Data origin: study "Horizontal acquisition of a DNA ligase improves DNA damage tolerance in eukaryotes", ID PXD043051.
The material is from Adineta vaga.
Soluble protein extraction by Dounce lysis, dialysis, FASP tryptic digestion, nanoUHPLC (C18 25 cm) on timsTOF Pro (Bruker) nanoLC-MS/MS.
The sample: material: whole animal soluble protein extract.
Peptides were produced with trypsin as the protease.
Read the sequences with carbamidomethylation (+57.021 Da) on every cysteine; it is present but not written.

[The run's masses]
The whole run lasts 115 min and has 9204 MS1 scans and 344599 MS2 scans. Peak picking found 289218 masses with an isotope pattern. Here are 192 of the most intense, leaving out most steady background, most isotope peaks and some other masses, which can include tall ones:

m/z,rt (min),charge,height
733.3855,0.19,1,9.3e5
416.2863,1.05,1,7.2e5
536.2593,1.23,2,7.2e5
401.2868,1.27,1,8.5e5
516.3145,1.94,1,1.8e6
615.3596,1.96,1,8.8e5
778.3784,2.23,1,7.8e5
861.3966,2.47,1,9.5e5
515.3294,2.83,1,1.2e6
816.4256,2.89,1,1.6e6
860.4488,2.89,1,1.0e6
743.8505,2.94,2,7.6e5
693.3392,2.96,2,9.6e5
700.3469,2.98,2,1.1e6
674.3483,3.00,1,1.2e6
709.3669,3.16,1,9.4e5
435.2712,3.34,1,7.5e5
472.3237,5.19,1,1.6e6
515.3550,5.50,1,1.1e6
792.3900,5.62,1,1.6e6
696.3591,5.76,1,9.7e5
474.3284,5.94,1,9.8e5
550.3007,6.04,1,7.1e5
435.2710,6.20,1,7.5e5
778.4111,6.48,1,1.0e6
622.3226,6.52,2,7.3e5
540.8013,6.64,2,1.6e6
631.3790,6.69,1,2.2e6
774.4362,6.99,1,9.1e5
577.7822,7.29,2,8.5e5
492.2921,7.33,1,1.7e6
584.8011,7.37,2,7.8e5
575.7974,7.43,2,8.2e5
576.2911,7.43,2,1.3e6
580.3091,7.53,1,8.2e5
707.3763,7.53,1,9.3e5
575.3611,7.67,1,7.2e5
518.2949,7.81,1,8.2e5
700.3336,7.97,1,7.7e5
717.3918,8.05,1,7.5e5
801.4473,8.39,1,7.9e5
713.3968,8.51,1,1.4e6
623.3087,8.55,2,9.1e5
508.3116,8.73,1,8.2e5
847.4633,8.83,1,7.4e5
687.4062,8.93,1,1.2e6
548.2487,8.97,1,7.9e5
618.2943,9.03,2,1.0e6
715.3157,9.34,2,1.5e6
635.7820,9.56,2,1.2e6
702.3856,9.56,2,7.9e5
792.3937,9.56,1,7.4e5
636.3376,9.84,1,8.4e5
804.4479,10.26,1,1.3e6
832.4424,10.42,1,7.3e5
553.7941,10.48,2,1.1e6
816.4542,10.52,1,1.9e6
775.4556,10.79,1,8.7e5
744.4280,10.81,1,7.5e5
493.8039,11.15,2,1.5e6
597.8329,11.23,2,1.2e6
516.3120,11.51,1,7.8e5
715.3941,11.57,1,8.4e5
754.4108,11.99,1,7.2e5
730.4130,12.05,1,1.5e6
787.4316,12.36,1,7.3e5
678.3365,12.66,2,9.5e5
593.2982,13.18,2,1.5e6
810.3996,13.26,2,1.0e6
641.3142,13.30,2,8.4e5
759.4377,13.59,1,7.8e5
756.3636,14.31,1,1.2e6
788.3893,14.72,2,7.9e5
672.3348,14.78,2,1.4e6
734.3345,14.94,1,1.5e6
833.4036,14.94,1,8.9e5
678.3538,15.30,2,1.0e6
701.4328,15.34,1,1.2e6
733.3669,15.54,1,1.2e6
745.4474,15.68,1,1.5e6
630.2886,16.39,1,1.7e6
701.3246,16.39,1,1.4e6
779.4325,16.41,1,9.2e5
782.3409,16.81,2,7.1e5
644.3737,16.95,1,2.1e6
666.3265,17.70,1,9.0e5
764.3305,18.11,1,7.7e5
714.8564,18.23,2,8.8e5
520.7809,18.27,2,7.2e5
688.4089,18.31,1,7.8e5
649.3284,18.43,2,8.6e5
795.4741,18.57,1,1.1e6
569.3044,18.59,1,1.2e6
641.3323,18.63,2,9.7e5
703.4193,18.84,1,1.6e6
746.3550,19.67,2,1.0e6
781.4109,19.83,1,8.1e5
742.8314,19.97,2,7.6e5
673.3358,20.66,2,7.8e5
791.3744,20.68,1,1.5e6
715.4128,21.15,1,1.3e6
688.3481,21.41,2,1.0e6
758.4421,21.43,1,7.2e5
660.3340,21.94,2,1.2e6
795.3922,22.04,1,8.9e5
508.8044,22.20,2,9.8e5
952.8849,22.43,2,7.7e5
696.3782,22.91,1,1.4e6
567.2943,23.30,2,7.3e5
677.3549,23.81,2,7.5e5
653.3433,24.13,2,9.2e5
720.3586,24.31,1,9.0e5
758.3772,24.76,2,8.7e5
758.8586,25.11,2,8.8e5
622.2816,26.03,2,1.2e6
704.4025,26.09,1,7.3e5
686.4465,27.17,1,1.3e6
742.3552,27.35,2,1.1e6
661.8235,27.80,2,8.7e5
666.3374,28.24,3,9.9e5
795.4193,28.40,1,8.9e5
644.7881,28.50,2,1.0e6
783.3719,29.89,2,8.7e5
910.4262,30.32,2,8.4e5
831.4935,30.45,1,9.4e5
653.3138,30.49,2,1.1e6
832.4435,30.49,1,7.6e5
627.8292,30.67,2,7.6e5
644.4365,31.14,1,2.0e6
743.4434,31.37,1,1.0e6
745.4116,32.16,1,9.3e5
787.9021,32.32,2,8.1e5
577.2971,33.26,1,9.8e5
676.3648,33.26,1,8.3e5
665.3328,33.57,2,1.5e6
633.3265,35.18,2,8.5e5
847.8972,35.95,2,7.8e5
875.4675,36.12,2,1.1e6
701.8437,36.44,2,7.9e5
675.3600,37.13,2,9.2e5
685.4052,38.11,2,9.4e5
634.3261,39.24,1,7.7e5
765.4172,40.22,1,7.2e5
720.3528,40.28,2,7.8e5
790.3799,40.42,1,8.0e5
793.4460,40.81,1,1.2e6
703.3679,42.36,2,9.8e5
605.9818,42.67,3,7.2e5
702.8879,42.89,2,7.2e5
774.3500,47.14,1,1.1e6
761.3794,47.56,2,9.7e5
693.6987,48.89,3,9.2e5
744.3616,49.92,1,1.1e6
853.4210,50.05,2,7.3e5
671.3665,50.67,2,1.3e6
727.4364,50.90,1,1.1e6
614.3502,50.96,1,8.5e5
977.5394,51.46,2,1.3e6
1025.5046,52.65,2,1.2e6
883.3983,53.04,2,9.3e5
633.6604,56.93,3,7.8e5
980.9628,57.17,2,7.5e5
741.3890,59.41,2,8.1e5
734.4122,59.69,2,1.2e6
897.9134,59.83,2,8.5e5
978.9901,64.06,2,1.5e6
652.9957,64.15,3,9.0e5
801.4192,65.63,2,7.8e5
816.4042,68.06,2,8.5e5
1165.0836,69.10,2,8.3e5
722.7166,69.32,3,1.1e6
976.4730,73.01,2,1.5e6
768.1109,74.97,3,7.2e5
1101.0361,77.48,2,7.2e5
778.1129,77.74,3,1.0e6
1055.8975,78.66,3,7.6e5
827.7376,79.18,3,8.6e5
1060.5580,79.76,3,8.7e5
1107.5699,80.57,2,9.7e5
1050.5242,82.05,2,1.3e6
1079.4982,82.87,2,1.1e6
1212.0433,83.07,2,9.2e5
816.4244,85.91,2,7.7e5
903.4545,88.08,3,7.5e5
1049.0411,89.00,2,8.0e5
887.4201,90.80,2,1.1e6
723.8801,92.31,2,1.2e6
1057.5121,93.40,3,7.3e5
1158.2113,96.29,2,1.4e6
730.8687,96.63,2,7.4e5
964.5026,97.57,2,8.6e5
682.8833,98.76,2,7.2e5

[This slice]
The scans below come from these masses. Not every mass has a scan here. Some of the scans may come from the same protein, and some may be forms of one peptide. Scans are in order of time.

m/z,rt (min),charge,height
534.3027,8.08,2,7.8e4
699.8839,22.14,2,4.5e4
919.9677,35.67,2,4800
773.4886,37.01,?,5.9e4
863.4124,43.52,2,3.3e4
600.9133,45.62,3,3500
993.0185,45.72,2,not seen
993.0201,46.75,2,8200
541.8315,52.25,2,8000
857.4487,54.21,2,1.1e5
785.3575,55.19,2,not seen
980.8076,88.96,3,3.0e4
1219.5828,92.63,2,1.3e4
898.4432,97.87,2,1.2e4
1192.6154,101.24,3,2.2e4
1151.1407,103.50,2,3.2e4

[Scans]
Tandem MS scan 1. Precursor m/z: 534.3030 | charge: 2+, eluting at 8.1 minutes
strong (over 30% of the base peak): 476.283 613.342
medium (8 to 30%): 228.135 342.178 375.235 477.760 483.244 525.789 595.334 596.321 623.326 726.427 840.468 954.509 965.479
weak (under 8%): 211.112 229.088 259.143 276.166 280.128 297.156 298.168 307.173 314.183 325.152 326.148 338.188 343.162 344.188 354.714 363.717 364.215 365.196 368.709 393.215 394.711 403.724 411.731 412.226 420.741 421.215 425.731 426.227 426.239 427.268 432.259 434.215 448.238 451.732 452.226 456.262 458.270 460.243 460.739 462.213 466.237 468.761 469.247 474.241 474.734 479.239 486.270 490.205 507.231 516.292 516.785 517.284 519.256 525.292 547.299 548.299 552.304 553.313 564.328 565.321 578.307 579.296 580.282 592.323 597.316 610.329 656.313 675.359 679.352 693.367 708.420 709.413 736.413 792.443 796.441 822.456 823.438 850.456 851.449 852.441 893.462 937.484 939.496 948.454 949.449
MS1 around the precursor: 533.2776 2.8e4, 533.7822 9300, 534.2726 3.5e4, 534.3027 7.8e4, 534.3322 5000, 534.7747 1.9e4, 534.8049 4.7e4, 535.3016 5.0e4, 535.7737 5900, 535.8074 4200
Peptide matches:
* LNNIHTVTR [0.99]
Protein: AP complex subunit beta (EDS130_LOCUS4006, A0A813RH00, Adineta ricciae)
Peaks accounted for: 613.34 [y5]; 476.28 [y4]; 840.47 [y7]; 726.43 [y6]; 342.18 [b3]; 477.76 [y8^2]; 954.51 [y8]; 596.32 [y5-NH3]; 595.33 [y5-H2O]; 375.24 [y3]; 228.14 [b2]; 525.79 [precursor-NH3^2]; 469.25 [y8-NH3^2]; 420.74 [y7^2]; 325.15 [b3-NH3]; 823.44 [y7-NH3]; 592.32 [b5]; 525.29 [precursor-H2O^2]; 307.17 [y5^2]; 276.17 [y2]; 211.11 [b2-NH3]; 564.33 [a5]; 693.37 [b6]; 708.42 [y6-H2O]; 937.48 [y8-NH3]; 412.23 [y7-NH3^2]; 822.46 [y7-H2O]; 338.19 [b6-H2O^2]; 458.27 [y4-H2O]; 354.71 [y6-H2O^2]; 479.24 [NNIH internal]; 259.14 [y2-NH3]; 365.20 [NIH internal]; 363.72 [y6^2]; 298.17 [y5-H2O^2]; 792.44 [b7]; 314.18 [a3]; 675.36 [b6-H2O]; 411.73 [y7-H2O^2]

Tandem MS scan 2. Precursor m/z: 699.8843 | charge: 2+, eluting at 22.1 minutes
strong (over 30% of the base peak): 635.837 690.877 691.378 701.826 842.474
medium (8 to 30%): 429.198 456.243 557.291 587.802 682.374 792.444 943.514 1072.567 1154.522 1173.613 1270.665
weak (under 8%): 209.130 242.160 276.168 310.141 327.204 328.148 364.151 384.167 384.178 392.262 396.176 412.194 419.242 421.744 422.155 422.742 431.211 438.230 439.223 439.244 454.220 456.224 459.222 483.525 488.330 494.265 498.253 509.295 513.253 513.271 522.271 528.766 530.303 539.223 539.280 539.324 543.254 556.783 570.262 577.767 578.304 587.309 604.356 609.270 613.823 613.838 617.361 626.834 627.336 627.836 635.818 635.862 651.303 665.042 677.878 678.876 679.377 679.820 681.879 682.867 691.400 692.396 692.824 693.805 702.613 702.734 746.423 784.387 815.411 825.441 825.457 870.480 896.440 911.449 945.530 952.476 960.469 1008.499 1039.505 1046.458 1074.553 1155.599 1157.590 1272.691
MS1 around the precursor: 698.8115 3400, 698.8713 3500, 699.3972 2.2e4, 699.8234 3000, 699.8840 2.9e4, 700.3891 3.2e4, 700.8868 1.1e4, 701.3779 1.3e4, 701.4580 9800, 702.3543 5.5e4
Peptide matches:
* KPTETPQELVTR [0.99]
Protein: AP complex subunit beta (EDS130_LOCUS4006, A0A813RH00, Adineta ricciae)
Peaks accounted for: 691.38 [precursor-NH3^2]; 690.88 [precursor-H2O^2]; 842.47 [y7]; 635.84 [y11^2]; 557.29 [b5]; 1173.61 [y10]; 1270.67 [y11]; 943.51 [y8]; 1072.57 [y9]; 456.24 [b4]; 429.20 [PTET internal]; 587.31 [y10^2]; 617.36 [y5]; 539.28 [b5-H2O]; 578.30 [y10-H2O^2]; 1155.60 [y10-H2O]; 911.45 [b8]; 328.15 [PTE internal]; 310.14 [PTE-H2O internal]; 327.20 [b3]; 627.84 [y11-H2O^2+2i]; 627.34 [y11-H2O^2+i]; 438.23 [b4-H2O]; 439.22 [b4-NH3]; 276.17 [y2]; 626.83 [y11-H2O^2]; 421.74 [y7^2]; 209.13 [b2-NH3]; 456.22 [b8^2]; 825.44 [y7-NH3]

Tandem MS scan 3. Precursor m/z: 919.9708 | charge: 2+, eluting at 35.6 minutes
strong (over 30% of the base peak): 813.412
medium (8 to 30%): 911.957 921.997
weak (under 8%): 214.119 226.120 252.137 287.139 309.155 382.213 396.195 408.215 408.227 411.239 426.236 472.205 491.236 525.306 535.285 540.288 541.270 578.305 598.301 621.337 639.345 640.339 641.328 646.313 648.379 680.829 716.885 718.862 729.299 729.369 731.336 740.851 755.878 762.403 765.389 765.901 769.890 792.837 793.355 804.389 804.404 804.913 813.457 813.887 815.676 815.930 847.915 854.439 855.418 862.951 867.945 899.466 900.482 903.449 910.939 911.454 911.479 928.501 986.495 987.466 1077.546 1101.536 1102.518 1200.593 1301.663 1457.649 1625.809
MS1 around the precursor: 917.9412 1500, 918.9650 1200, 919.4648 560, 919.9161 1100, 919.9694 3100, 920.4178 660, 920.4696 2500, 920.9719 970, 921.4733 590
Peptide matches: no confident match

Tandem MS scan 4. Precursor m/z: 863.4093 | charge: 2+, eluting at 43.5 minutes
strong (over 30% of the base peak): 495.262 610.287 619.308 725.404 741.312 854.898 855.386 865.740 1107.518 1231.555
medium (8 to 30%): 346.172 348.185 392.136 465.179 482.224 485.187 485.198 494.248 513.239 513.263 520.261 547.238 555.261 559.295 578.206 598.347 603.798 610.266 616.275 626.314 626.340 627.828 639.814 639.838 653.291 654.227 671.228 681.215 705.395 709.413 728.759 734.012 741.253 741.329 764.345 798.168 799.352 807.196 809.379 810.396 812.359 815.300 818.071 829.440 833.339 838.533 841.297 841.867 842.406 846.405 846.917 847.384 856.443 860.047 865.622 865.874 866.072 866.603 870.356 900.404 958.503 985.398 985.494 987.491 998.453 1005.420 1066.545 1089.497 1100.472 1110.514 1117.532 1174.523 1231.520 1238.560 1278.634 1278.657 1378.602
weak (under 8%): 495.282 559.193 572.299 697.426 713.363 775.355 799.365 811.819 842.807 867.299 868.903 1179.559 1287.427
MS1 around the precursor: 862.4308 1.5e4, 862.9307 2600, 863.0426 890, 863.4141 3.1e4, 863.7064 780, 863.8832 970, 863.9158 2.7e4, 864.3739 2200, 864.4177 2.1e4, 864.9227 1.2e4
Peptide matches:
* RNNQIVMEMDFSNK [0.99]
Protein: AP complex subunit beta (EDS130_LOCUS4006, A0A813RH00, Adineta ricciae)
Peaks accounted for: 725.40 [b6]; 854.90 [precursor-NH3^2]; 495.26 [y4]; 610.29 [y5]; 1231.56 [b10]; 626.34 [b5]; 513.26 [b4]; 348.19 [y3]; 741.33 [y6]; 856.44 [b7]; 985.49 [b8]; 870.36 [y7]; 1100.47 [y9]; 1378.60 [b11]; 616.28 [b10^2]
Apparently also in the isolation window: VVYQEPPTCGIDYGK (2+), giving 482.22 [y4]; 619.31 [b5]; 812.36 [y7]; 1107.52 [y10]

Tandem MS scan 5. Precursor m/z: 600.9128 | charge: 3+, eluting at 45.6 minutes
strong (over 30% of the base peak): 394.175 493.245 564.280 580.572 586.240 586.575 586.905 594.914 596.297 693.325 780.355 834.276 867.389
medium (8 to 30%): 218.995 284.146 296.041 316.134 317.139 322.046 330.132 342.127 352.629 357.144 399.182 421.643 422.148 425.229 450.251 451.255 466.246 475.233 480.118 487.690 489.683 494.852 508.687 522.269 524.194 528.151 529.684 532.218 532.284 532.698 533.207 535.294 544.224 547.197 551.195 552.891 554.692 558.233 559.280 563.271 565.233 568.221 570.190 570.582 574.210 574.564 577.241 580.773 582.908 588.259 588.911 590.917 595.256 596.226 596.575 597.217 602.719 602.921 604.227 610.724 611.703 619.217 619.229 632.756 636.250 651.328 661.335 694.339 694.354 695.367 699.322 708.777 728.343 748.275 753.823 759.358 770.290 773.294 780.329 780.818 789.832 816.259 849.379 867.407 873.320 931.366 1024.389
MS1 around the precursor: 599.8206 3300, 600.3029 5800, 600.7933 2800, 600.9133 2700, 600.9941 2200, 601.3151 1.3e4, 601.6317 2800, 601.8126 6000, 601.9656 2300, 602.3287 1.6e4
Peptide matches: not identified

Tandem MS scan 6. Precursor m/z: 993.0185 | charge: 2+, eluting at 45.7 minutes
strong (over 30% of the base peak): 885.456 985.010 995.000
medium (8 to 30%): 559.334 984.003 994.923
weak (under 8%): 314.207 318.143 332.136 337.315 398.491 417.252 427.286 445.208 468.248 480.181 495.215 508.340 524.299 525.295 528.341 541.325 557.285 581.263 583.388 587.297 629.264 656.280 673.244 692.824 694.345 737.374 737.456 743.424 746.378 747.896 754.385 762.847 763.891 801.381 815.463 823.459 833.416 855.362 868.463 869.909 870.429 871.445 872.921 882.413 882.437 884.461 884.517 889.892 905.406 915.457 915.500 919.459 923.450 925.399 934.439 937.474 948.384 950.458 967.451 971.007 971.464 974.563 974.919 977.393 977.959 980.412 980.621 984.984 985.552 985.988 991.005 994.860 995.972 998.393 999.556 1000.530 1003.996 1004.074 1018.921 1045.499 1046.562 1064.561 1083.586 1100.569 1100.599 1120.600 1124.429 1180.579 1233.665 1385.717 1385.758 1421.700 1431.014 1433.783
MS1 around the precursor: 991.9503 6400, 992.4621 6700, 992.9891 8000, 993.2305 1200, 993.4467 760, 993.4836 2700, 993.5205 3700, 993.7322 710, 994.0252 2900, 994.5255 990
Peptide matches:
* VLTLVTQETDNPDLRDR [0.50]
Protein: AP complex subunit beta (EDS130_LOCUS4006, A0A813RH00, Adineta ricciae), if the peptide is right
Peaks accounted for: 885.46 [y7]; 984.00 [precursor-H2O^2]; 559.33 [y4]; 1100.57 [b10]; 884.52 [b8]; 508.34 [b5-H2O]; 314.21 [b3]; 541.33 [y4-H2O]; 754.39 [y6-NH3]; 985.55 [b9]; 737.46 [b7-H2O]; 427.29 [b4]

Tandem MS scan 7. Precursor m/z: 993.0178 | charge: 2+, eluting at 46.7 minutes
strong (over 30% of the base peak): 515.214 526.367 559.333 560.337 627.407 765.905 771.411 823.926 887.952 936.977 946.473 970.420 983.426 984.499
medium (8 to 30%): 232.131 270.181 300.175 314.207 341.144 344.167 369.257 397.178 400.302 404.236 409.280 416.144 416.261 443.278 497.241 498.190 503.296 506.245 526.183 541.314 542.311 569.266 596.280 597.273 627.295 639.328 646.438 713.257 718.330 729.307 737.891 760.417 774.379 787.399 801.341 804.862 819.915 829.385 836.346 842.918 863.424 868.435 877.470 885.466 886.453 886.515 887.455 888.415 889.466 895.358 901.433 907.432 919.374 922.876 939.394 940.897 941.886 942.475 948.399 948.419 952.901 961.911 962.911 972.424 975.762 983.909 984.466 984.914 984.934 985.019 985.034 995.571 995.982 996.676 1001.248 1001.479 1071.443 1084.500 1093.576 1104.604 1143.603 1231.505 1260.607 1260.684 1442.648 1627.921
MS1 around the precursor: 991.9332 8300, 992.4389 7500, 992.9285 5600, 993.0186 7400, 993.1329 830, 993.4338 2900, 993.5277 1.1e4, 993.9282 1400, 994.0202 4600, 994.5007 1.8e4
Peptide matches:
* VLTLVTQETDNPDLRDR [0.70]
Protein: AP complex subunit beta (EDS130_LOCUS4006, A0A813RH00, Adineta ricciae), if the peptide is right
Peaks accounted for: 559.33 [y4]; 984.50 [precursor-NH3^2]; 771.41 [y6]; 526.37 [b5]; 627.41 [b6]; 542.31 [y4-NH3]; 314.21 [b3]; 541.31 [y4-H2O]; 868.44 [y7-NH3]; 1442.65 [y12-NH3]; 409.28 [b4-H2O]; 1084.50 [y9-NH3]; 885.47 [y7]

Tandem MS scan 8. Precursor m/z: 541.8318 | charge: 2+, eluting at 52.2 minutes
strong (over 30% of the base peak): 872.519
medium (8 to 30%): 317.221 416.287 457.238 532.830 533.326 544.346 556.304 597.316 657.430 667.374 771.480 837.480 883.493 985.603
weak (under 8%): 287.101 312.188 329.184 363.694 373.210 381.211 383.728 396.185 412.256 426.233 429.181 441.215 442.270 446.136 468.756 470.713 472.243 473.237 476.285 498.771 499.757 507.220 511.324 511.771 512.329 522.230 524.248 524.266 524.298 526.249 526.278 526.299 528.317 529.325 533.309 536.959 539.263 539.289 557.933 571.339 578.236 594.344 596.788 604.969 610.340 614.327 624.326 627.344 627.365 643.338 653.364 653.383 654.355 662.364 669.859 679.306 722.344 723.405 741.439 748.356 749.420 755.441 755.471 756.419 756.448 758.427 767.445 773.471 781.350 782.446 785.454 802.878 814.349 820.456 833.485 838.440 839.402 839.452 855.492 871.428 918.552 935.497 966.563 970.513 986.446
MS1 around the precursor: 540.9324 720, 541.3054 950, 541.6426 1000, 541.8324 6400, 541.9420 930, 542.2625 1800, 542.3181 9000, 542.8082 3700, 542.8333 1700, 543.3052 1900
Peptide matches:
* PLTNLQVAVK [0.99]
Protein: AP complex subunit beta (EDS130_LOCUS4006, A0A813RH00, Adineta ricciae)
Peaks accounted for: 872.52 [y8]; 771.48 [y7]; 985.60 [y9]; 657.43 [y6]; 416.29 [y4]; 317.22 [y3]; 457.24 [TNLQ internal]; 533.33 [precursor-NH3^2]; 532.83 [precursor-H2O^2]; 667.37 [b6]; 544.35 [y5]; 837.48 [b8]; 426.23 [b4]; 855.49 [y8-NH3]; 749.42 [b7-NH3]; 329.18 [LTN internal]; 820.46 [b8-NH3]; 412.26 [LQVA internal]; 918.55 [b9-H2O]; 312.19 [b3]

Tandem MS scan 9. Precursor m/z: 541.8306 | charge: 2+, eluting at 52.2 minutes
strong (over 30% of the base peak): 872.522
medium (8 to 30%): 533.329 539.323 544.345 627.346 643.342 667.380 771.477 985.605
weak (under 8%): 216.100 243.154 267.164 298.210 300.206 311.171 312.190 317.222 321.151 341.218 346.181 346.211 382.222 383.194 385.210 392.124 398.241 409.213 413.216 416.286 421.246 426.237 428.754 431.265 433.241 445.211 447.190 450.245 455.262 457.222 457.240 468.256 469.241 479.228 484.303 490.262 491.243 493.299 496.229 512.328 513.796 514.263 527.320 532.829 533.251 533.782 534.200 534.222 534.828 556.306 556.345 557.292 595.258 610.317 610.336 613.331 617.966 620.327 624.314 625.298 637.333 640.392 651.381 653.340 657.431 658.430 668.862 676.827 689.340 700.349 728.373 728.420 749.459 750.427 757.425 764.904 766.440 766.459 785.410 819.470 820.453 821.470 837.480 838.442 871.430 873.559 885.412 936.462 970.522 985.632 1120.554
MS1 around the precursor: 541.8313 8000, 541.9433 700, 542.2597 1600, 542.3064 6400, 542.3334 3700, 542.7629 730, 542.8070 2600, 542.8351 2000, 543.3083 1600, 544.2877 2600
Same precursor as scan 8 and at about the same time. The peaks in common include scan 8's b8, y3, y4, y5, y6, y7, y8 and y9.
Peptide matches:
* PLTNLQVAVK [0.99]
Protein: AP complex subunit beta (EDS130_LOCUS4006, A0A813RH00, Adineta ricciae)
Peaks accounted for: 872.52 [y8]; 771.48 [y7]; 539.32 [b5]; 667.38 [b6]; 985.61 [y9]; 533.33 [precursor-NH3^2]; 544.35 [y5]; 457.24 [TNLQ internal]; 766.44 [b7]; 657.43 [y6]; 398.24 [a4]; 837.48 [b8]; 820.45 [b8-NH3]; 312.19 [b3]; 532.83 [precursor-H2O^2]; 640.39 [y6-NH3]; 426.24 [b4]; 317.22 [y3]; 416.29 [y4]; 493.30 [y9^2]; 409.21 [b4-NH3]; 484.30 [y9-H2O^2]; 216.10 [TN internal]; 527.32 [y5-NH3]; 819.47 [b8-H2O]; 455.26 [NLQV internal]; 341.22 [LQV internal]

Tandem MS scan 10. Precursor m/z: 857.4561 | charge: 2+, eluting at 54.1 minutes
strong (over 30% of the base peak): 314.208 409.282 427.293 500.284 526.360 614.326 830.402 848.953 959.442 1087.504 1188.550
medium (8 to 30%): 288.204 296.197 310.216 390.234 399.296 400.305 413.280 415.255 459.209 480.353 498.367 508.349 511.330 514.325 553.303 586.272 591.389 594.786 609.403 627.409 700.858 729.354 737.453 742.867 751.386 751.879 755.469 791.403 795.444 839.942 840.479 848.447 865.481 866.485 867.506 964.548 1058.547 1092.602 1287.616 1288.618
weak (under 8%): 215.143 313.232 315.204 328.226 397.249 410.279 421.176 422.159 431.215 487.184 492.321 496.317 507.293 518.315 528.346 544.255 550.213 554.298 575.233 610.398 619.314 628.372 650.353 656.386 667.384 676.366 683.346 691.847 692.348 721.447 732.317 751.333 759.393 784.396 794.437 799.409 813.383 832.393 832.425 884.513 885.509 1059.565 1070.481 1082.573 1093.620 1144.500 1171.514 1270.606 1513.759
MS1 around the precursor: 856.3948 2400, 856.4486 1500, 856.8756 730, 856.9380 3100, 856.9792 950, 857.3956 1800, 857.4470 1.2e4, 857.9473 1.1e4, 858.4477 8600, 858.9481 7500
Peptide matches:
* VLTLVTQETDNPDLR [0.99]
Protein: AP complex subunit beta (EDS130_LOCUS4006, A0A813RH00, Adineta ricciae)
Peaks accounted for: 1188.55 [y10]; 1087.50 [y9]; 314.21 [b3]; 830.40 [y7]; 427.29 [b4]; 959.44 [y8]; 409.28 [b4-H2O]; 500.28 [y4]; 526.36 [b5]; 614.33 [y5]; 288.20 [y2]; 1288.62 [y11+i]; 296.20 [b3-H2O]; 1287.62 [y11]; 729.35 [y6]; 594.79 [y10^2]; 609.40 [b6-H2O]; 498.37 [a5]; 627.41 [b6]; 508.35 [b5-H2O]; 755.47 [b7]; 848.45 [precursor-H2O^2]; 751.39 [y13^2]; 399.30 [a4]; 742.87 [y13-NH3^2]; 586.27 [y10-NH3^2]; 700.86 [y12^2]; 737.45 [b7-H2O]; 415.26 [TLVT internal]; 544.26 [y9^2]; 885.51 [b8+i]; 692.35 [y12-NH3^2]; 1070.48 [y9-NH3]; 813.38 [y7-NH3]; 884.51 [b8]; 328.23 [LTL internal]; 691.85 [y12-H2O^2]; 1270.61 [y11-NH3]; 799.41 [y14-NH3^2]; 1171.51 [y10-NH3]; 1082.57 [b10-H2O]

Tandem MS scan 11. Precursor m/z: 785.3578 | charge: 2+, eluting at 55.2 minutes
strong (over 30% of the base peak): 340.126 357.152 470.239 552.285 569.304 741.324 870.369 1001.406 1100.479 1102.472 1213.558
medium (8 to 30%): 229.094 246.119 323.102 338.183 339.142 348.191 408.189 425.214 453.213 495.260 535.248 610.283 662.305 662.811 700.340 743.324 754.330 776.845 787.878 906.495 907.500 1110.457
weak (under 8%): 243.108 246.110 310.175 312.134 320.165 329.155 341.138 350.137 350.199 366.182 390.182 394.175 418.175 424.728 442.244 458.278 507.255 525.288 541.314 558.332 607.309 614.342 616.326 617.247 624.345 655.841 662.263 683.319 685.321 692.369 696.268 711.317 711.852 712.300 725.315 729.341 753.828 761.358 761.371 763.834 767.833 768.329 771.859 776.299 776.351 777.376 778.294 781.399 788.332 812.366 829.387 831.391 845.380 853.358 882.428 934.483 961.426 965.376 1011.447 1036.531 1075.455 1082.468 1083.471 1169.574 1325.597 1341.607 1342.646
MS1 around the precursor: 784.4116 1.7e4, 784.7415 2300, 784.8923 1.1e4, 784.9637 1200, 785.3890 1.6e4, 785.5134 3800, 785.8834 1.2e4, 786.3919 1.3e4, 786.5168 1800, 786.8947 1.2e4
Relative to scan 4, this peptide measures about 156.10 Da lighter. The peaks in common include that scan's y3, y4, y5, y6, y7 and y9. Shifted by that mass: scan 4's b4 to 357.15 (b3 here), b5 to 470.24 (b4 here), b6 to 569.30 (b5 here), b7 to 700.34 (b6 here), b8 to 829.39 (b7 here).
Peptide matches:
* NNQIVMEMDFSNK [0.99]
Protein: AP complex subunit beta (EDS130_LOCUS4006, A0A813RH00, Adineta ricciae)
Peaks accounted for: 357.15 [b3]; 1001.41 [y8]; 1100.48 [y9]; 470.24 [b4]; 870.37 [y7]; 569.30 [b5]; 552.29 [b5-NH3]; 1213.56 [y10]; 741.32 [y6]; 340.13 [b3-NH3]; 610.28 [y5]; 453.21 [b4-NH3]; 348.19 [y3]; 776.85 [precursor-NH3^2]; 229.09 [b2]; 495.26 [y4]; 662.81 [y11-H2O^2+i]; 662.31 [y11-H2O^2]; 700.34 [b6]; 339.14 [b3-H2O]; 683.32 [b6-NH3]; 776.35 [precursor-H2O^2]; 829.39 [b7]; 812.37 [b7-NH3]; 442.24 [a4]; 243.11 [NQ internal]; 1341.61 [y11]; 350.14 [DFS internal]; 1075.46 [b9]; 1082.47 [y9-H2O]; 329.16 [a3]

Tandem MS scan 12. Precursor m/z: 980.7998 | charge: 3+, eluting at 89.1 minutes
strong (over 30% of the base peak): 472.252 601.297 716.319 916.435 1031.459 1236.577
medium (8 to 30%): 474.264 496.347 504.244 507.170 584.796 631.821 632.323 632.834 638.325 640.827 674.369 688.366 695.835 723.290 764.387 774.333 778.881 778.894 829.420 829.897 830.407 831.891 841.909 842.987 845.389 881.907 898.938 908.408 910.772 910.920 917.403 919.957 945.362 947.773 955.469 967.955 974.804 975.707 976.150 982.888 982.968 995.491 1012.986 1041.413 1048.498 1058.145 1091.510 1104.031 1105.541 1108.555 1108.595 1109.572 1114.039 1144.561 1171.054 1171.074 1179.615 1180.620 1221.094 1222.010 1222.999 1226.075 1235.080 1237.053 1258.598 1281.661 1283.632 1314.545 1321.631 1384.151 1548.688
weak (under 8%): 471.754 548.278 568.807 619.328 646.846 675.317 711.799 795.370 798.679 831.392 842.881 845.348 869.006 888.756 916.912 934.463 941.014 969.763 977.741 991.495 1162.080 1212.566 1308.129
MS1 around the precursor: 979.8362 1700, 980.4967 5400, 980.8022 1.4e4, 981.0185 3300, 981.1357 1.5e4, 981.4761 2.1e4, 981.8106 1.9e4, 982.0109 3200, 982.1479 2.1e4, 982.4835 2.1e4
Peptide matches:
* YPNKYESIIATLCENLDSLDEPEAR [0.99]
Protein: AP complex subunit beta (EDS130_LOCUS4006, A0A813RH00, Adineta ricciae)
Peaks accounted for: 472.25 [y4]; 716.32 [y6]; 1031.46 [y9]; 601.30 [y5]; 916.44 [y8]; 632.32 [b11-NH3^2]; 688.37 [b12-H2O^2]; 955.47 [b16^2]; 774.33 [y13^2]; 841.91 [b14^2]; 995.49 [b8]; 1235.08 [b21^2]; 974.80 [precursor-H2O^3]; 640.83 [b11^2]; 1012.99 [b17^2]; 898.94 [b15^2]; 829.42 [y7]; 908.41 [y16-NH3^2]; 631.82 [b11-H2O^2]; 1258.60 [y11]; 1226.08 [b21-H2O^2]; 1179.62 [b10]; 1108.56 [b9]; 1104.03 [b19-H2O^2]; 1283.63 [y22^2]; 1144.56 [y10]; 795.37 [b6]; 916.91 [y16^2]

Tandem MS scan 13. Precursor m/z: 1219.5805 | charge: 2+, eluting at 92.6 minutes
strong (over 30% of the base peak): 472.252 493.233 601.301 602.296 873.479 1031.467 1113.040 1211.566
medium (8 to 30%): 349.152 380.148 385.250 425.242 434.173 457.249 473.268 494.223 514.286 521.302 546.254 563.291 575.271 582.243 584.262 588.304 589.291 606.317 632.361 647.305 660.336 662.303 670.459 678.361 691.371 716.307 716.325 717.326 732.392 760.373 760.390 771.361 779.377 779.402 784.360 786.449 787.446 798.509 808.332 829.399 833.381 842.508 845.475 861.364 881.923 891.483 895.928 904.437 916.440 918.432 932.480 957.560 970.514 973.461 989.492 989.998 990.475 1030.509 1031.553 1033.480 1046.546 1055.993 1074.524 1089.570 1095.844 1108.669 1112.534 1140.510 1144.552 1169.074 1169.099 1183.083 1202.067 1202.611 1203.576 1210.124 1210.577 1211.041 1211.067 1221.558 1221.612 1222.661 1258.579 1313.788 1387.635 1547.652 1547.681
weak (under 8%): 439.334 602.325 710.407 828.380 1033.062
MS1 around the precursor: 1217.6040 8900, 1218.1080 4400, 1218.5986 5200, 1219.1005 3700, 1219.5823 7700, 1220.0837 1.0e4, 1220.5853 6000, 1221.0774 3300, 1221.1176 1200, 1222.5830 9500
Compared with scan 12, the neutral mass is about 502.23 Da lighter. The peaks in common include scan 12's y4, y5, y6, y8, y9, y10 and y11. Shifted by that mass: scan 12's b9 to 606.32 (b5 here).
Peptide matches:
* YESIIATLCENLDSLDEPEAR [0.99]
Protein: AP complex subunit beta (EDS130_LOCUS4006, A0A813RH00, Adineta ricciae)
Peaks accounted for: 472.25 [y4]; 1211.57 [precursor-NH3^2+i]; 1031.47 [y9]; 873.48 [b8-H2O]; 601.30 [y5]; 493.23 [b4]; 760.39 [b7-H2O]; 916.44 [y8]; 1547.65 [y13]; 606.32 [b5]; 1211.07 [precursor-NH3^2]; 716.33 [y6]; 891.48 [b8]; 380.15 [b3]; 973.46 [y17^2]; 829.40 [y7]; 588.30 [b5-H2O]; 1144.55 [y10]; 1210.58 [precursor-H2O^2]; 584.26 [y5-NH3]; 1387.64 [y12]; 1258.58 [y11]

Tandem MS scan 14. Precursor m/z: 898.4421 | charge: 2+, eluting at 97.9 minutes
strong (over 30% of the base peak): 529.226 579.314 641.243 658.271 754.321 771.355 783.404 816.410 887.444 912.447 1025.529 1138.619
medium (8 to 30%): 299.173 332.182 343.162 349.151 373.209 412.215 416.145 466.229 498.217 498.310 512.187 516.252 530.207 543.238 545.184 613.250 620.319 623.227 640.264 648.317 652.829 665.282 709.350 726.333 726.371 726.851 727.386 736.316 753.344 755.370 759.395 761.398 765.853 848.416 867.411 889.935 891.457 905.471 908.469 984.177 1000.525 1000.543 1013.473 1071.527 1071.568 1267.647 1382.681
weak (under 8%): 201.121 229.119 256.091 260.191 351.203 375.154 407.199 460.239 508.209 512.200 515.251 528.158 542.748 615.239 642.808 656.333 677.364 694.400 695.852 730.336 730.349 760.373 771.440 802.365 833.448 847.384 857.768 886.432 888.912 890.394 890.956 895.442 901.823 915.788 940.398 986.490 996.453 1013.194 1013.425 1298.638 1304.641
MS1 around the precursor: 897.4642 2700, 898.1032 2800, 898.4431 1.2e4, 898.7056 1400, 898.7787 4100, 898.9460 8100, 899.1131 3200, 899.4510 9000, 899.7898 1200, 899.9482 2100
Peptide matches:
* IDNADELLEGFLDGFK [0.99]
Protein: AP complex subunit beta (EDS130_LOCUS4006, A0A813RH00, Adineta ricciae)
Peaks accounted for: 1025.53 [y9]; 783.40 [y7]; 912.45 [y8]; 771.36 [b7]; 754.32 [b7-NH3]; 658.27 [b6]; 641.24 [b6-NH3]; 1138.62 [y10]; 579.31 [y5]; 529.23 [b5]; 1267.65 [y11]; 889.94 [precursor-NH3^2]; 466.23 [y4]; 1382.68 [y12]; 343.16 [b3]; 640.26 [b6-H2O]; 1013.47 [b9]; 753.34 [b7-H2O]; 867.41 [b8-NH3]; 709.35 [y6-NH3]; 351.20 [y3]; 201.12 [a2]; 229.12 [b2]; 512.20 [b5-NH3]; 996.45 [b9-NH3]

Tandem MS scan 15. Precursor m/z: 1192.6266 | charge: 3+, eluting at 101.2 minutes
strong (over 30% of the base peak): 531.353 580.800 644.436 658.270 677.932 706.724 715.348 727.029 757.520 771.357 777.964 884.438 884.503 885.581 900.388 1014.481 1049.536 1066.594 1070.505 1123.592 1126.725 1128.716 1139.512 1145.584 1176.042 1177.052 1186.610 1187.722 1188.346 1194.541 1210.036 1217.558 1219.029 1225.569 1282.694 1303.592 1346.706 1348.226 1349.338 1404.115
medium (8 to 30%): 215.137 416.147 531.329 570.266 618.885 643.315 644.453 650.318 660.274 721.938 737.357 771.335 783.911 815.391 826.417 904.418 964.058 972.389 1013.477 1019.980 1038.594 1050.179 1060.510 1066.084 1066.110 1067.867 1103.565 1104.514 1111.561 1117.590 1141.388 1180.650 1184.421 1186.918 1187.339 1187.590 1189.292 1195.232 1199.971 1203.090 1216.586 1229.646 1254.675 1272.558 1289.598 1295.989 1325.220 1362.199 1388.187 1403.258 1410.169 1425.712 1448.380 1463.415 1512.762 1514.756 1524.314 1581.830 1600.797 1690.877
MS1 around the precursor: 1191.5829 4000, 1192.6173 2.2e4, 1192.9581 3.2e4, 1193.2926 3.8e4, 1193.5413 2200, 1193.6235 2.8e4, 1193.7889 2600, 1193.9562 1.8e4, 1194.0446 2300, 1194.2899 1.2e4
Compared with scan 14, this peptide measures about 1779.99 Da heavier. The peaks in common include scan 14's b6, b7 and b9.
Peptide matches:
* IDNADELLEGFLDGFKDENSQVQLQLLTAIVK [0.99]
Protein: AP complex subunit beta (EDS130_LOCUS4006, A0A813RH00, Adineta ricciae)
Peaks accounted for: 757.52 [y7]; 885.58 [y8]; 531.35 [y5]; 1225.57 [b22^2]; 1126.73 [y10]; 884.44 [b8]; 771.36 [b7]; 1186.61 [precursor-H2O^3]; 644.44 [y6]; 658.27 [b6]; 1123.59 [y20^2]; 1346.71 [y24^2]; 1217.56 [b11]; 1176.04 [b21^2]; 777.96 [y14^2]; 1070.51 [b10]; 1066.59 [y19^2+i]; 1289.60 [b23^2]; 1403.26 [y25^2]; 1600.80 [b29-NH3^2]; 1581.83 [y28^2]; 1013.48 [b9]; 964.06 [y17^2]; 1410.17 [b25^2]; 1524.31 [y27^2]; 1066.08 [y19^2]; 1216.59 [b22-H2O^2]; 1514.76 [b27-NH3^2]

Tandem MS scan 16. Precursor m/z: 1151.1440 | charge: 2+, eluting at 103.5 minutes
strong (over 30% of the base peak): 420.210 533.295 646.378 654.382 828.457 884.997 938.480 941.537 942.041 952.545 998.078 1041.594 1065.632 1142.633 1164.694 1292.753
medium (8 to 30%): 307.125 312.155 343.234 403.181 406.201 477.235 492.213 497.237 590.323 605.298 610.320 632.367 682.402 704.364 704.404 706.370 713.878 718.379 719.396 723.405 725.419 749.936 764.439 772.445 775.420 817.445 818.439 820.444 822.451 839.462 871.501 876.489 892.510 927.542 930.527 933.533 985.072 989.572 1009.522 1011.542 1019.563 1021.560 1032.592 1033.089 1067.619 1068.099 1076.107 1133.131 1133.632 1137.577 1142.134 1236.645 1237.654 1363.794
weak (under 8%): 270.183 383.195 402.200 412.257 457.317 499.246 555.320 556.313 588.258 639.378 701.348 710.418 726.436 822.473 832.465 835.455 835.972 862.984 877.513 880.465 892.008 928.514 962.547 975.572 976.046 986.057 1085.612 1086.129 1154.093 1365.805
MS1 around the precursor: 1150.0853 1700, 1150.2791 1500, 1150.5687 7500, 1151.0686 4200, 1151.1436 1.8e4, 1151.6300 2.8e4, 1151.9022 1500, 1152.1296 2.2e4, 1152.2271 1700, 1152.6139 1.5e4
Peptide matches: unidentified

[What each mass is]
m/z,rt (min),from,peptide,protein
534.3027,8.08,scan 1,LNNIHTVTR,AP complex subunit beta (A0A813RH00)
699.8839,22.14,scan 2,KPTETPQELVTR,AP complex subunit beta (A0A813RH00)
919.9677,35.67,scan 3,unknown,-
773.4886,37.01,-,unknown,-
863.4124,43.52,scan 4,RNNQIVMEMDFSNK,AP complex subunit beta (A0A813RH00)
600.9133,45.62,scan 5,unknown,-
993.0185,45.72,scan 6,VLTLVTQETDNPDLRDR (uncertain),"AP complex subunit beta (A0A813RH00), if the peptide is right"
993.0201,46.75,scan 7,VLTLVTQETDNPDLRDR (uncertain),"AP complex subunit beta (A0A813RH00), if the peptide is right"
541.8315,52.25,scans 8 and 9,PLTNLQVAVK,AP complex subunit beta (A0A813RH00)
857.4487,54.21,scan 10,VLTLVTQETDNPDLR,AP complex subunit beta (A0A813RH00)
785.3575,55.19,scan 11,NNQIVMEMDFSNK,AP complex subunit beta (A0A813RH00)
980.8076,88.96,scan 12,YPNKYESIIATLCENLDSLDEPEAR,AP complex subunit beta (A0A813RH00)
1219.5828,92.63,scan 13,YESIIATLCENLDSLDEPEAR,AP complex subunit beta (A0A813RH00)
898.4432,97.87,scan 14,IDNADELLEGFLDGFK,AP complex subunit beta (A0A813RH00)
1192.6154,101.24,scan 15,IDNADELLEGFLDGFKDENSQVQLQLLTAIVK,AP complex subunit beta (A0A813RH00)
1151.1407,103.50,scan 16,unknown,-

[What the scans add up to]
- Scans 1, 2, 4, 8, 9, 10, 11, 12, 13, 14 and 15: 10 peptides of AP complex subunit beta (EDS130_LOCUS4006, A0A813RH00, Adineta ricciae). These scans cover residues 420-444, 458-489, 494-520, 770-783, 837-846 and 909-917 of its 977 residues. Scans 6 and 7 may belong here too.